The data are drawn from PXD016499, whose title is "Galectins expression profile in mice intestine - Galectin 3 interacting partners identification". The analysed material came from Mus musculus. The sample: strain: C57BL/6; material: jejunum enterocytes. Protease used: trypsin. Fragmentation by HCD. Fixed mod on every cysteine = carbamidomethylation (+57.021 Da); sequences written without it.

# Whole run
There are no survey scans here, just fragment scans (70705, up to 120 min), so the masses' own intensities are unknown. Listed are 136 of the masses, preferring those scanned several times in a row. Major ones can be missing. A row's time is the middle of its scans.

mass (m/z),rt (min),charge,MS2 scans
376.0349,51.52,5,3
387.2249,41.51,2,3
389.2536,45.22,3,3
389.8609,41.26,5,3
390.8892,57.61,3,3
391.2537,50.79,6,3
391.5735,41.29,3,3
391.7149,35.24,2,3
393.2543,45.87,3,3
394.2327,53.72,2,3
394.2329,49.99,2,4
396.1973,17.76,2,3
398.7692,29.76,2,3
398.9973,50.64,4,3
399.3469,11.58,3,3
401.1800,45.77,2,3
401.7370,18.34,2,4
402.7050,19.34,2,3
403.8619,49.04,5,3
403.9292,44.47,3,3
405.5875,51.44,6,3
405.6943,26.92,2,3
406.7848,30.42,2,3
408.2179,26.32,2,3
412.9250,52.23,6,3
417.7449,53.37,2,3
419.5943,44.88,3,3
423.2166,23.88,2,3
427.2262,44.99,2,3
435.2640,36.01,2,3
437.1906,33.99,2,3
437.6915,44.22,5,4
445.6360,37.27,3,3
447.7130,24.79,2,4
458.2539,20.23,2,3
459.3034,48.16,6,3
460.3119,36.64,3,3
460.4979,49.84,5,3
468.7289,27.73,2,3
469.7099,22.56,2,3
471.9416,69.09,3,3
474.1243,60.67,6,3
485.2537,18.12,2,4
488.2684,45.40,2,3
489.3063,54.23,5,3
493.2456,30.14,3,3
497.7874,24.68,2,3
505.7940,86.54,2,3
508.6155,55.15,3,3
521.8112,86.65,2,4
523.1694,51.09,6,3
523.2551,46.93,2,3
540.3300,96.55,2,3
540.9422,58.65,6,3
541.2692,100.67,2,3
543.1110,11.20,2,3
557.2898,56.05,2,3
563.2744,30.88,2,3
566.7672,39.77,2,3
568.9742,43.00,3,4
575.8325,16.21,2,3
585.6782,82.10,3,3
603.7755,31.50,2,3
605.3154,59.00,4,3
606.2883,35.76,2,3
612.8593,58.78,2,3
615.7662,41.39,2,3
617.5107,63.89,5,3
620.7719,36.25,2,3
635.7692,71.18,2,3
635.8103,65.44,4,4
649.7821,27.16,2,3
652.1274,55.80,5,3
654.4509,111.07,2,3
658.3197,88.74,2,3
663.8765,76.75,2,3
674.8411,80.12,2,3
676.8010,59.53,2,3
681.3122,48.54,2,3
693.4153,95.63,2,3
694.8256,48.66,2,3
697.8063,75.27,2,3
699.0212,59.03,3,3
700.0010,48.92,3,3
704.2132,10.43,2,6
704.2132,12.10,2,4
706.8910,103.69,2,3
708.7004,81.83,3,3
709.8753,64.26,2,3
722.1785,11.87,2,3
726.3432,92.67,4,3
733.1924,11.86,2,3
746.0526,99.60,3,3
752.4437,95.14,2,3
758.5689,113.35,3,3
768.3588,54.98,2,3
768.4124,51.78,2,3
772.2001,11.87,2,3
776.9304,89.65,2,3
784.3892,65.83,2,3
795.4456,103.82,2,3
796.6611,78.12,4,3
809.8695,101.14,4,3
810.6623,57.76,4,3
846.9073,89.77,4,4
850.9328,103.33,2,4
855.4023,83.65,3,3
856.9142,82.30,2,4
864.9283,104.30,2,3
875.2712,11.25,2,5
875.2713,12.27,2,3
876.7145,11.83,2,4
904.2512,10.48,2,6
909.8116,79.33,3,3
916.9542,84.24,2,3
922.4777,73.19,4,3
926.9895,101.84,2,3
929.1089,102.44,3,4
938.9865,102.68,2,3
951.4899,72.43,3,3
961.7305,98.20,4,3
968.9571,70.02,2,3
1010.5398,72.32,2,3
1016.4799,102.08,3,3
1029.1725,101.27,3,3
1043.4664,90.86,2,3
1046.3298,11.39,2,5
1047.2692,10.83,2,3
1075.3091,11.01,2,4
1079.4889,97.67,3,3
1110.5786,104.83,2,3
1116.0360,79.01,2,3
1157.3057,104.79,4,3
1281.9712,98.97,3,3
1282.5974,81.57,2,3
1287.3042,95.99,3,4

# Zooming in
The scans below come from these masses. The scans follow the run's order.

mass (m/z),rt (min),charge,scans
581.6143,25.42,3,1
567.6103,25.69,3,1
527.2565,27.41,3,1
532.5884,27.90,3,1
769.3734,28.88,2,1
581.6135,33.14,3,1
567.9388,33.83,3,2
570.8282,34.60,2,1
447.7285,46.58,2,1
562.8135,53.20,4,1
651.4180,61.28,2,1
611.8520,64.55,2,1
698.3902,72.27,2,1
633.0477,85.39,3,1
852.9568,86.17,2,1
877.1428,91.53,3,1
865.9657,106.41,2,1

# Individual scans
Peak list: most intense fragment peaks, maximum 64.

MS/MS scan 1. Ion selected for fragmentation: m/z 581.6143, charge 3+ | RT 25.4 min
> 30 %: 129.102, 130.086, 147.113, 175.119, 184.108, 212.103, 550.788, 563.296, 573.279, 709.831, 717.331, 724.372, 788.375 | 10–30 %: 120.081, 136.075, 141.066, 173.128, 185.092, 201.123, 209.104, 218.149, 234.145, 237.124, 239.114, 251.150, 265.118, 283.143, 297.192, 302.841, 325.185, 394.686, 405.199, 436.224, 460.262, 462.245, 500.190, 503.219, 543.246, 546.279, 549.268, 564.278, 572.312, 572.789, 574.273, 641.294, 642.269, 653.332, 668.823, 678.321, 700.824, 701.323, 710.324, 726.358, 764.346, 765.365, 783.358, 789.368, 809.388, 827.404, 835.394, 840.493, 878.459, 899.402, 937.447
Peaks accounted for: 129.102 -> y(1)-H2O, 130.086 -> y(1)-NH3, 136.075 -> Y immonium, 141.066 -> b(1), 147.113 -> y(1), 184.108 -> a(2), 201.123 -> y(2)-NH3, 212.103 -> b(2), 218.149 -> y(2), 237.124 -> internal-TY-CO, 239.114 -> internal-HT, 251.150 -> internal-IH, 265.118 -> internal-TY, 297.192 -> a(3), 325.185 -> b(3), 394.686 -> y(8)++, 405.199 -> b(7)-H2O++, 436.224 -> y(4), 462.245 -> b(4), 563.296 -> b(5), 573.279 -> y(5), 641.294 -> y(12)++, 653.332 -> y(7)-CH4SO, 700.824 -> y(13)-H2O++, 701.323 -> y(13)-NH3++, 709.831 -> y(13)++, 717.331 -> y(7), 724.372 -> y(8)-CH4SO, 726.358 -> b(6), 788.375 -> y(8), 809.388 -> b(7)-H2O, 827.404 -> b(7), 899.402 -> y(9)-NH3, 937.447 -> b(8)-H2O
Peptide call: (+26)-NAIHTYTQAGSHM(ox)AAK
ID confidence: 85%

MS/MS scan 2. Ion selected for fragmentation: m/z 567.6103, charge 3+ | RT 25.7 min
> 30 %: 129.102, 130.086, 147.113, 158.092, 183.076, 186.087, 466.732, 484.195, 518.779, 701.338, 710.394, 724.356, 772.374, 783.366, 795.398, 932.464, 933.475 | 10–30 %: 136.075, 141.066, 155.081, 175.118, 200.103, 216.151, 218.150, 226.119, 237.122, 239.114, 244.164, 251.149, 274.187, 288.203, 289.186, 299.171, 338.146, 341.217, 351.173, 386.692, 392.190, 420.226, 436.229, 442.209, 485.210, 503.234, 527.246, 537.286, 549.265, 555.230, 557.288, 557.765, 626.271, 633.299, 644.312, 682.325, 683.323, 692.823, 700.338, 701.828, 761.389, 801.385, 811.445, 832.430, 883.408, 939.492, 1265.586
Peaks accounted for: 129.102 -> y(1)-H2O, 130.086 -> y(1)-NH3, 136.075 -> Y immonium, 147.113 -> y(1), 158.092 -> a(2), 186.087 -> b(2), 200.103 -> internal-QA, 218.150 -> y(2), 239.114 -> internal-HT, 251.149 -> internal-IH, 289.186 -> y(3), 299.171 -> b(3), 351.173 -> y(7)++, 386.692 -> y(8)++, 392.190 -> b(7)-H2O++, 420.226 -> y(4), 436.229 -> b(4), 442.209 -> y(9)-NH3++, 557.288 -> y(5), 633.299 -> y(12)++, 644.312 -> y(6), 682.325 -> b(6)-H2O, 692.823 -> y(13)-H2O++, 700.338 -> b(6), 701.338 -> y(7), 701.828 -> y(13)++, 772.374 -> y(8), 801.385 -> b(7), 883.408 -> y(9)-NH3, 1265.586 -> y(12)
Peptide call: NAIHTYTQAGSHMAAK
ID confidence: 99%

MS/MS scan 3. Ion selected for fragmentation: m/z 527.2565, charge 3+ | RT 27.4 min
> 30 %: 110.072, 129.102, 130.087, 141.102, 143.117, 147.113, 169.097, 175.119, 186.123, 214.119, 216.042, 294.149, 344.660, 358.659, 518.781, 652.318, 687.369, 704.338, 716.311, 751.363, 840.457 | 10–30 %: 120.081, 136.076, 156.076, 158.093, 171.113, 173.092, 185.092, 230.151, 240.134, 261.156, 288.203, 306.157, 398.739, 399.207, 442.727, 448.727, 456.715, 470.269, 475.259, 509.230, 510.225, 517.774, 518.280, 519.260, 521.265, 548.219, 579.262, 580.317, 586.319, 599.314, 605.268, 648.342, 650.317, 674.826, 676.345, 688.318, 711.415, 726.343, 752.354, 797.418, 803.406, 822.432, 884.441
Peaks accounted for: 110.072 -> H immonium, 129.102 -> y(1)-H2O, 130.087 -> y(1)-NH3, 141.102 -> a(2), 147.113 -> y(1), 169.097 -> b(2), 230.151 -> y(2)-CH4SO, 294.149 -> y(2), 306.157 -> b(3), 358.659 -> b(7)++, 456.715 -> b(9)-H2O++, 586.319 -> y(6)-CH4SO, 650.317 -> y(6), 687.369 -> y(7)-CH4SO, 688.318 -> a(7), 716.311 -> b(7), 751.363 -> y(7)
Peptide call: (+26)-AAHSEGHITAGLDM(ox)K
ID confidence: 85%

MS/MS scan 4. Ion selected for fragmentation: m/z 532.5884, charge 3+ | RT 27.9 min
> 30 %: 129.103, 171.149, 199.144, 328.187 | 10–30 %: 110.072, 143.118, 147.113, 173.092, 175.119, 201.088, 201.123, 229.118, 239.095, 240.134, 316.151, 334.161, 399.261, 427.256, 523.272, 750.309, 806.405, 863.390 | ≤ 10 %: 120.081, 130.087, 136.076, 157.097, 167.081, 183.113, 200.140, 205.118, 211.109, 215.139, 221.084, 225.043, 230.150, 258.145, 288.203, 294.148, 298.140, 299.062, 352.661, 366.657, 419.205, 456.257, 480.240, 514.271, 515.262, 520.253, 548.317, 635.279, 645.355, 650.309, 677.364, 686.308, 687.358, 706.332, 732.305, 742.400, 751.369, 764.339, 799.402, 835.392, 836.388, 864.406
Peaks accounted for: 110.072 -> H immonium, 129.103 -> y(1)-H2O, 130.087 -> y(1)-NH3, 147.113 -> y(1), 157.097 -> a(2), 167.081 -> b(2)-H2O, 230.150 -> y(2)-CH4SO, 294.148 -> y(2), 366.657 -> b(7)++, 650.309 -> y(6), 706.332 -> y(13)++, 732.305 -> b(7), 751.369 -> y(7)
Peptide call: (ac)-AAHSEGHITAGLDM(ox)K
ID confidence: 30%

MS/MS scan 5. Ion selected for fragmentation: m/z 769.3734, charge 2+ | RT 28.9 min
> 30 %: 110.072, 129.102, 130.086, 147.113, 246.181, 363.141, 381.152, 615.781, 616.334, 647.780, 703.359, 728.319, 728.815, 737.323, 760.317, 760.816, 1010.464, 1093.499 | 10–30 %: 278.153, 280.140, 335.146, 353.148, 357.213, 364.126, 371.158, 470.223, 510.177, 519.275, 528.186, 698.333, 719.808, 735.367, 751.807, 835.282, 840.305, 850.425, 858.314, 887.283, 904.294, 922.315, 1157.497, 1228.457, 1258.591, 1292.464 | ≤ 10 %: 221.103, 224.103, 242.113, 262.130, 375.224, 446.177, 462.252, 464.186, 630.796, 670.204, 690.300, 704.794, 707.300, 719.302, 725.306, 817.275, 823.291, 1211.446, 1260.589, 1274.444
Peaks accounted for: 110.072 -> H immonium, 129.102 -> y(1)-H2O, 130.086 -> y(1)-NH3, 147.113 -> y(1), 262.130 -> b(3)-H2O, 278.153 -> y(2), 280.140 -> b(3), 630.796 -> b(13)++, 690.300 -> b(7), 698.333 -> y(13)++, 735.367 -> y(7), 1258.591 -> y(12), 1260.589 -> b(13)
Peptide call: AAHSEGHITAGLDMK
ID confidence: 90%
Looks chimeric with: ENHM(ox)CFSPGSEVK, charge 2, m/z 769.32; its peaks: 246.181 -> y(2), 375.224 -> y(3), 381.152 -> b(3), 462.252 -> y(4), 519.275 -> y(5), 528.186 -> b(4), 703.359 -> y(7), 835.282 -> b(6), 850.425 -> y(8), 922.315 -> b(7), 1157.497 -> y(10), 1292.464 -> b(11)

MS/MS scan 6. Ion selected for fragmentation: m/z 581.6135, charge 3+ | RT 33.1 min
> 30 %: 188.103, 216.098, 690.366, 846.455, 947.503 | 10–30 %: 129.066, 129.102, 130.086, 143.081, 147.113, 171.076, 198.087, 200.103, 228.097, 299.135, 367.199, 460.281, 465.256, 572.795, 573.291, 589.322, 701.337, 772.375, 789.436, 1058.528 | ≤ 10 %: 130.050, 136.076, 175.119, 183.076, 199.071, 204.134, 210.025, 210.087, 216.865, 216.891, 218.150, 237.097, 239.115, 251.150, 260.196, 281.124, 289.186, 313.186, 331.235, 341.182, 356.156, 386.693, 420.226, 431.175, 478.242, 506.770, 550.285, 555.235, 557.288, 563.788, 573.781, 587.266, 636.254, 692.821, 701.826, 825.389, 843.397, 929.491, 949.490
Relative to scan 2, the neutral mass is about 42.01 Da heavier. The peaks in common include scan 2's y(2), y(3), y(4), y(5), y(7), y(8), y(8)++ and y(13)++. Shifted by that mass: that scan's b(2) to 228.097, b(3) to 341.182, b(4) to 478.242, b(7) to 843.397.
Peaks accounted for: 129.066 -> a(1), 129.102 -> y(1)-H2O, 130.086 -> y(1)-NH3, 136.076 -> Y immonium, 147.113 -> y(1), 198.087 -> internal-AGS-H2O, 200.103 -> a(2), 210.087 -> b(2)-H2O, 216.098 -> internal-AGS, 218.150 -> y(2), 228.097 -> b(2), 289.186 -> y(3), 313.186 -> a(3), 341.182 -> b(3), 386.693 -> y(8)++, 420.226 -> y(4), 478.242 -> b(4), 557.288 -> y(5), 692.821 -> y(13)-H2O++, 701.337 -> y(7), 701.826 -> y(13)++, 772.375 -> y(8), 825.389 -> b(7)-H2O, 843.397 -> b(7)
Peptide call: (ac)-NAIHTYTQAGSHMAAK
ID confidence: 80%

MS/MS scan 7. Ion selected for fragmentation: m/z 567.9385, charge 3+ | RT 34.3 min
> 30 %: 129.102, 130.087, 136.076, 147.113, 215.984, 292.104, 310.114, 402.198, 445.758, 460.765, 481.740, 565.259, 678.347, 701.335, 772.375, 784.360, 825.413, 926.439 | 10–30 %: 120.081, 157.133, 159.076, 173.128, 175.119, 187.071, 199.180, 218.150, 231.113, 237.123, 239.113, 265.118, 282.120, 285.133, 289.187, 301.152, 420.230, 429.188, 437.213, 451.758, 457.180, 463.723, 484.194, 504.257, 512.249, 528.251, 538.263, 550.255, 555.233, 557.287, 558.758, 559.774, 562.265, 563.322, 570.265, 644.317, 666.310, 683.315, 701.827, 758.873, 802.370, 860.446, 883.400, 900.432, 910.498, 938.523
Relative to scan 2, this peptide measures about 0.98 Da heavier. The peaks in common include scan 2's y(1), y(2), y(3), y(4), y(5), y(6), y(8) and y(13)++. Moved by the same mass: scan 2's b(2) to 187.071, b(4) to 437.213, b(6) to 701.335, b(7) to 802.370.
Peaks accounted for: 129.102 -> y(1)-H2O, 130.087 -> y(1)-NH3, 136.076 -> Y immonium, 147.113 -> y(1), 159.076 -> a(2), 187.071 -> b(2), 218.150 -> y(2), 282.120 -> internal-GSH, 289.187 -> y(3), 301.152 -> internal-TQA, 420.230 -> y(4), 437.213 -> b(4), 538.263 -> b(5), 557.287 -> y(5), 562.265 -> parent-NH3+++, 644.317 -> y(6), 683.315 -> b(6)-H2O, 701.335 -> b(6), 701.827 -> y(13)++, 772.375 -> y(8), 784.360 -> b(7)-H2O, 802.370 -> b(7), 883.400 -> y(9)-NH3, 900.432 -> y(9)
Peptide call: N(deam)AIHTYTQAGSHMAAK
ID confidence: 98%

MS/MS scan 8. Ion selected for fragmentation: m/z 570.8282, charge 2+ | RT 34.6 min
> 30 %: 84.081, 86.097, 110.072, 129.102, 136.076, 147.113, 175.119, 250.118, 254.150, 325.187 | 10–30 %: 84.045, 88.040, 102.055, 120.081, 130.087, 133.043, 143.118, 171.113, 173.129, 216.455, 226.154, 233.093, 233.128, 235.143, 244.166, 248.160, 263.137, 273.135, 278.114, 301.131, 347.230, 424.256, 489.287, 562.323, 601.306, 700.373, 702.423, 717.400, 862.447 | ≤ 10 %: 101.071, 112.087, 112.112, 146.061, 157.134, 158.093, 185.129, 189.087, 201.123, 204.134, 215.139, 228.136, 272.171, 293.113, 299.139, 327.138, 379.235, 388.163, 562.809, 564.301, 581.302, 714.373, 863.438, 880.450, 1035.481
Peaks accounted for: 84.045 -> E-H2O immonium, 86.097 -> L/I immonium, 102.055 -> E immonium, 112.087 -> R-NH3 immonium, 112.112 -> a(1), 158.093 -> y(1)-NH3, 175.119 -> y(1), 226.154 -> a(2), 254.150 -> b(2), 325.187 -> b(3), 424.256 -> b(4), 489.287 -> y(4), 601.306 -> y(5)-NH3, 700.373 -> y(6)-NH3, 717.400 -> y(6)
Peptide call: (+26)-INAVVETGRR
ID confidence: 90%

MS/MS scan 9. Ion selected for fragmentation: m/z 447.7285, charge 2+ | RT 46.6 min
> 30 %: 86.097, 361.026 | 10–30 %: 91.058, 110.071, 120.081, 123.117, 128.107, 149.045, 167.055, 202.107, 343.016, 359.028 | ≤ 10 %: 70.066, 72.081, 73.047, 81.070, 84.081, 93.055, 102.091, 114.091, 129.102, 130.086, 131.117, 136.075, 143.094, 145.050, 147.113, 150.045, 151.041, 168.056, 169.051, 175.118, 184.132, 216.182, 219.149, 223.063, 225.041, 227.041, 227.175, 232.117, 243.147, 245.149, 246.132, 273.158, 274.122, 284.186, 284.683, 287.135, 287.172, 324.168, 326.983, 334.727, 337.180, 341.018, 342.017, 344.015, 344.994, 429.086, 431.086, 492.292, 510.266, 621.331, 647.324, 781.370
Peaks accounted for: 86.097 -> L/I immonium, 120.081 -> F immonium, 175.118 -> y(1), 274.122 -> b(2), 492.292 -> y(4), 621.331 -> y(5), 781.370 -> y(6)
Peptide call: ICEFLGR
ID confidence: 60%

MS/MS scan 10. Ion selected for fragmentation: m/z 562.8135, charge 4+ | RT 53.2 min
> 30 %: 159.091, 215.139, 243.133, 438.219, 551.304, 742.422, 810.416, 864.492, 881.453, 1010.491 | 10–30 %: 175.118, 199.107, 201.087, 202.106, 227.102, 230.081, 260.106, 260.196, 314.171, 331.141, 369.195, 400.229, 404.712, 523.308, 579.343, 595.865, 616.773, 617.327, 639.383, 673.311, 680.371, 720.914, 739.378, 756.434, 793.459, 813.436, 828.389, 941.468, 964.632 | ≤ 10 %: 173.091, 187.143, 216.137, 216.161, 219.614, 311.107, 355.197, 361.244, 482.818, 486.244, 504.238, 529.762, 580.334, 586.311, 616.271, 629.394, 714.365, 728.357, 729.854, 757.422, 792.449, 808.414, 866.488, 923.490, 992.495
Peaks accounted for: 159.091 -> W immonium, 187.143 -> y(3)++, 219.614 -> b(4)++, 260.196 -> y(2), 369.195 -> b(6)++, 404.712 -> b(7)++, 438.219 -> b(4), 482.818 -> y(8)++, 486.244 -> b(8)++, 523.308 -> a(5), 529.762 -> b(9)++, 551.304 -> b(5), 595.865 -> y(10)++, 639.383 -> y(11)++, 720.914 -> y(12)++, 756.434 -> y(13)++, 808.414 -> b(7), 964.632 -> y(8)
Peptide call: SRGHLWAYSPEPLRQPLLK
ID confidence: 99%
Looks chimeric with: IEAACFATIK, charge 2, m/z 562.29; its peaks: 243.133 -> b(2), 314.171 -> b(3), 361.244 -> y(3), 739.378 -> y(6), 810.416 -> y(7), 881.453 -> y(8), 1010.491 -> y(9)

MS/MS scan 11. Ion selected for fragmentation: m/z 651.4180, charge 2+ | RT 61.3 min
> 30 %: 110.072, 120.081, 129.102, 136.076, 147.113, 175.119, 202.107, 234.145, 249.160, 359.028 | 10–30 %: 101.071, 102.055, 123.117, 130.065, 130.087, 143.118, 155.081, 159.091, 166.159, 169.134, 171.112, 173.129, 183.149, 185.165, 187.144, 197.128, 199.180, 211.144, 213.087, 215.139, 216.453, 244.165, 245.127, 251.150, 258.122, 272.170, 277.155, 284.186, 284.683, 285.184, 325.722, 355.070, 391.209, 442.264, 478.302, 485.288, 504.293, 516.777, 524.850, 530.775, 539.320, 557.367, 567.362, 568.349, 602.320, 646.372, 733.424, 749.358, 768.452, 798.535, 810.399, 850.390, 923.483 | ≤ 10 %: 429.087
Peaks accounted for: 110.072 -> H immonium, 129.102 -> y(1)-H2O, 130.087 -> y(1)-NH3, 147.113 -> y(1), 155.081 -> b(2), 234.145 -> y(2), 391.209 -> b(4), 478.302 -> b(9)++, 504.293 -> b(5), 524.850 -> y(9)++, 557.367 -> y(5), 798.535 -> y(7)
Peptide call: (+26)-AGVHIKLPLLSK
ID confidence: 80%

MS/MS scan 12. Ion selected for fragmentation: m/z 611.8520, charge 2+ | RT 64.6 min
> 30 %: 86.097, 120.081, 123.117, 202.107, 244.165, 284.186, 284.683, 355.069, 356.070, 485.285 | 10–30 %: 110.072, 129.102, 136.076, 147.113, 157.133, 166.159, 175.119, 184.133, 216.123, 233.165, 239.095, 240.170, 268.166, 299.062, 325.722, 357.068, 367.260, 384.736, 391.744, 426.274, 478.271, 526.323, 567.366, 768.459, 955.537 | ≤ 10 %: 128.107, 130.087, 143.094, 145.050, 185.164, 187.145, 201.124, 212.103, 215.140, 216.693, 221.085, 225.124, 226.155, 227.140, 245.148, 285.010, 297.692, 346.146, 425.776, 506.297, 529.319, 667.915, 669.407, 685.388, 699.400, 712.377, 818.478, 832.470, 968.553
Peaks accounted for: 86.097 -> L/I immonium, 110.072 -> H immonium, 120.081 -> F immonium, 129.102 -> y(1)-H2O, 130.087 -> y(1)-NH3, 147.113 -> y(1), 226.155 -> y(2)-H2O, 227.140 -> y(2)-NH3, 240.170 -> a(2), 244.165 -> y(2), 268.166 -> b(2), 478.271 -> y(9)++, 818.478 -> y(8), 832.470 -> b(8), 955.537 -> y(9)
Peptide call: (+26)-LQHGSILGFPK
ID confidence: 85%

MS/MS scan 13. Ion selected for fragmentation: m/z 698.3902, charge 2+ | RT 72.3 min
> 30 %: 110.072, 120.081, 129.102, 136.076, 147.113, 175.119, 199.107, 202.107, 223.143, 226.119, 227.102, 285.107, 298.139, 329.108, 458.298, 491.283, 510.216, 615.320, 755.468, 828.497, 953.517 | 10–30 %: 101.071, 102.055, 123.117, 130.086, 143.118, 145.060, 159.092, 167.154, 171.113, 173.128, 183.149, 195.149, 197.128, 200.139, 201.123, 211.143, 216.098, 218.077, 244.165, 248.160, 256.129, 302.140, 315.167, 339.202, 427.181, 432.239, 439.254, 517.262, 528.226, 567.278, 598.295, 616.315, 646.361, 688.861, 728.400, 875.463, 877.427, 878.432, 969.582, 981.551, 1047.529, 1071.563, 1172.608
Peaks accounted for: 102.055 -> E immonium, 129.102 -> y(1)-H2O, 130.086 -> y(1)-NH3, 147.113 -> y(1), 199.107 -> a(2), 227.102 -> b(2), 248.160 -> y(2), 298.139 -> b(3), 427.181 -> b(4), 458.298 -> y(4), 510.216 -> b(5)-H2O, 528.226 -> b(5), 755.468 -> y(7), 969.582 -> y(9)
Peptide call: (+26)-AEAETLPSLPITK
ID confidence: 90%

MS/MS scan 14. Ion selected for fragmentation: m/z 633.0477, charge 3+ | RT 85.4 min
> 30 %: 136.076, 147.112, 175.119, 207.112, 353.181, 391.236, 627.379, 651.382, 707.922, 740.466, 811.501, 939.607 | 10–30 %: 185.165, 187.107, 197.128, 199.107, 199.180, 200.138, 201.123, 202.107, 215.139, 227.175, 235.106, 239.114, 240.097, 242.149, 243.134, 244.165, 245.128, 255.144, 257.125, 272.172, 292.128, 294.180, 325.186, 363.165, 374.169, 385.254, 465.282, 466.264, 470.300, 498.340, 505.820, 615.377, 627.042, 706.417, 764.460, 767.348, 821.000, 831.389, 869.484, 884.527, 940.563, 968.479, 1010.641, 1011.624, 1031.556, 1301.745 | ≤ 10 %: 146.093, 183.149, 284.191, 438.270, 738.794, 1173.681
Peaks accounted for: 136.076 -> Y immonium, 175.119 -> y(1), 199.180 -> internal-LL-CO, 200.138 -> internal-AK, 207.112 -> internal-AY-CO, 215.139 -> internal-LE-CO, 227.175 -> internal-LL, 235.106 -> internal-AY, 239.114 -> b(2)-H2O, 240.097 -> b(2)-NH3, 242.149 -> internal-QL, 243.134 -> internal-LE, 255.144 -> y(2)-NH3, 257.125 -> b(2), 272.172 -> y(2), 292.128 -> internal-GAY, 353.181 -> b(3)-NH3, 363.165 -> internal-GAYA, 385.254 -> y(3), 465.282 -> b(4)-H2O, 466.264 -> b(4)-NH3, 470.300 -> y(8)++, 498.340 -> y(4), 505.820 -> y(9)++, 627.042 -> parent-H2O+++, 627.379 -> y(5), 651.382 -> y(12)++, 706.417 -> b(7)-H2O, 707.922 -> y(13)++, 740.466 -> y(6), 764.460 -> y(14)++, 811.501 -> y(7), 821.000 -> y(15)++, 869.484 -> b(8)-H2O, 939.607 -> y(8), 1010.641 -> y(9), 1173.681 -> y(10), 1301.745 -> y(12)
Peptide call: QQLLIGAYAKALEIIPR
ID confidence: 99%

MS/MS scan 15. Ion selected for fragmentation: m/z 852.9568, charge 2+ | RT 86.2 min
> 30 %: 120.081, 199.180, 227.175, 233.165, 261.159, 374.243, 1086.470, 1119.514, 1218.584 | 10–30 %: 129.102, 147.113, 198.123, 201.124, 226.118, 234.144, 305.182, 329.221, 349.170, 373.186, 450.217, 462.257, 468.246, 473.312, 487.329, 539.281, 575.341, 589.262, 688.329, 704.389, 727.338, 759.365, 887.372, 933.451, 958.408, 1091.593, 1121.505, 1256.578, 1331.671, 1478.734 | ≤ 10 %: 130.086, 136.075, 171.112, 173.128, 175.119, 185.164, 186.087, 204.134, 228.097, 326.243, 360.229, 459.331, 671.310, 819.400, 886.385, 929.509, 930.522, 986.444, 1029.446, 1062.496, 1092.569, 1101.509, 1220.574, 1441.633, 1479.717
Peaks accounted for: 120.081 -> F immonium, 129.102 -> y(1)-H2O, 130.086 -> y(1)-NH3, 147.113 -> y(1), 199.180 -> a(2), 227.175 -> b(2), 233.165 -> internal-LF-CO, 234.144 -> y(2), 261.159 -> internal-LF, 349.170 -> y(3), 360.229 -> internal-FIV, 374.243 -> b(3), 459.331 -> a(4), 462.257 -> y(4), 473.312 -> internal-LFIV, 487.329 -> b(4), 575.341 -> y(5), 704.389 -> y(6), 819.400 -> y(7), 933.451 -> y(8), 1062.496 -> y(9), 1101.509 -> y(10)-H2O, 1119.514 -> y(10), 1218.584 -> y(11), 1331.671 -> y(12), 1478.734 -> y(13)
Peptide call: ILFIVGENDELLDSK
ID confidence: 99%

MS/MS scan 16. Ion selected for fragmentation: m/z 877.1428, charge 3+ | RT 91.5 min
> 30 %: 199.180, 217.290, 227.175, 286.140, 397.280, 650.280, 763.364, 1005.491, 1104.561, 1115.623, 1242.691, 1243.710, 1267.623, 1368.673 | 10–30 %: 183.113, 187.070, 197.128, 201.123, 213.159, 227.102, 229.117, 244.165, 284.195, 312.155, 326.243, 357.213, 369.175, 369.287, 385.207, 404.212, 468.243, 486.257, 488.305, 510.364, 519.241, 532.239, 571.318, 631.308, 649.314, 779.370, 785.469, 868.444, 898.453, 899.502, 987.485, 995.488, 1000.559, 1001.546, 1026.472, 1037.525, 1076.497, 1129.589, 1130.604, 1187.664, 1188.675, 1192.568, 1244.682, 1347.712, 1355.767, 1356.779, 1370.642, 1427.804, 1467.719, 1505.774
Peaks accounted for: no ion series assigned
Peptide call: unknown
Part of the spectrum fits: VGEVTYVELLMDAEGK, charge 2, m/z 876.94; its peaks: 286.140 -> b(3), 385.207 -> b(4), 404.212 -> y(4), 486.257 -> b(5), 519.241 -> y(5), 650.280 -> y(6), 763.364 -> y(7), 1005.491 -> y(9), 1104.561 -> y(10), 1267.623 -> y(11), 1368.673 -> y(12)

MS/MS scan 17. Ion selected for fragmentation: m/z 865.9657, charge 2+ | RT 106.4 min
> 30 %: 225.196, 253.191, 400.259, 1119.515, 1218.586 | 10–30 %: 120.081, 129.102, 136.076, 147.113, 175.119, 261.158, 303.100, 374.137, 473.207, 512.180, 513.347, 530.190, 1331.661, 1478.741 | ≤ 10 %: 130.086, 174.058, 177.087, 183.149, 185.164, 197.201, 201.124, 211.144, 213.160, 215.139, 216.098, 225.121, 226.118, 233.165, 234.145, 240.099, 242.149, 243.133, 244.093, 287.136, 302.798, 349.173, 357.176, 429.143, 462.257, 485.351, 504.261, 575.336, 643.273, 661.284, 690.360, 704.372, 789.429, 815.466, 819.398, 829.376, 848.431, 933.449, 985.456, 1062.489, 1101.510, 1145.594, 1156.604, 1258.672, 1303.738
Against scan 15, the neutral mass is about 26.02 Da heavier. The peaks in common include that scan's y(6), y(7), y(8), y(9), y(10), y(11), y(12) and y(13). Moved by the same mass: that scan's b(2) to 253.191, b(3) to 400.259, b(4) to 513.347.
Peaks accounted for: 120.081 -> F immonium, 129.102 -> y(1)-H2O, 130.086 -> y(1)-NH3, 147.113 -> y(1), 185.164 -> internal-IV-CO, 213.160 -> internal-IV, 215.139 -> internal-EL-CO, 216.098 -> internal-EN-CO, 225.121 -> internal-EL-H2O, 225.196 -> a(2), 233.165 -> internal-LF-CO, 234.145 -> y(2), 243.133 -> internal-EL, 244.093 -> internal-EN, 253.191 -> b(2), 261.158 -> internal-LF, 349.173 -> y(3), 400.259 -> b(3), 462.257 -> y(4), 485.351 -> a(4), 513.347 -> b(4), 575.336 -> y(5), 704.372 -> y(6), 819.398 -> y(7), 933.449 -> y(8), 1062.489 -> y(9), 1101.510 -> y(10)-H2O, 1119.515 -> y(10), 1156.604 -> b(10), 1218.586 -> y(11), 1331.661 -> y(12), 1478.741 -> y(13)
Peptide call: (+26)-ILFIVGENDELLDSK
ID confidence: 85%

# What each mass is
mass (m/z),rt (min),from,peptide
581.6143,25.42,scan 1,(+26)-NAIHTYTQAGSHM(ox)AAK
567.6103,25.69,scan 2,NAIHTYTQAGSHMAAK
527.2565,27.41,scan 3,(+26)-AAHSEGHITAGLDM(ox)K
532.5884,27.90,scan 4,(ac)-AAHSEGHITAGLDM(ox)K (only a guess)
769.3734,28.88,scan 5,AAHSEGHITAGLDMK
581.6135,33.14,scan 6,(ac)-NAIHTYTQAGSHMAAK (uncertain)
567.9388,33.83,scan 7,N(deam)AIHTYTQAGSHMAAK
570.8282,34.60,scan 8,(+26)-INAVVETGRR
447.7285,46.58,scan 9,ICEFLGR (uncertain)
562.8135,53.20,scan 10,SRGHLWAYSPEPLRQPLLK
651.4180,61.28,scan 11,(+26)-AGVHIKLPLLSK (uncertain)
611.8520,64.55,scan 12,(+26)-LQHGSILGFPK
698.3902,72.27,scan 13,(+26)-AEAETLPSLPITK
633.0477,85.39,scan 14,QQLLIGAYAKALEIIPR
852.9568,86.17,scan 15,ILFIVGENDELLDSK
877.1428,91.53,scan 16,unknown
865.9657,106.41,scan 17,(+26)-ILFIVGENDELLDSK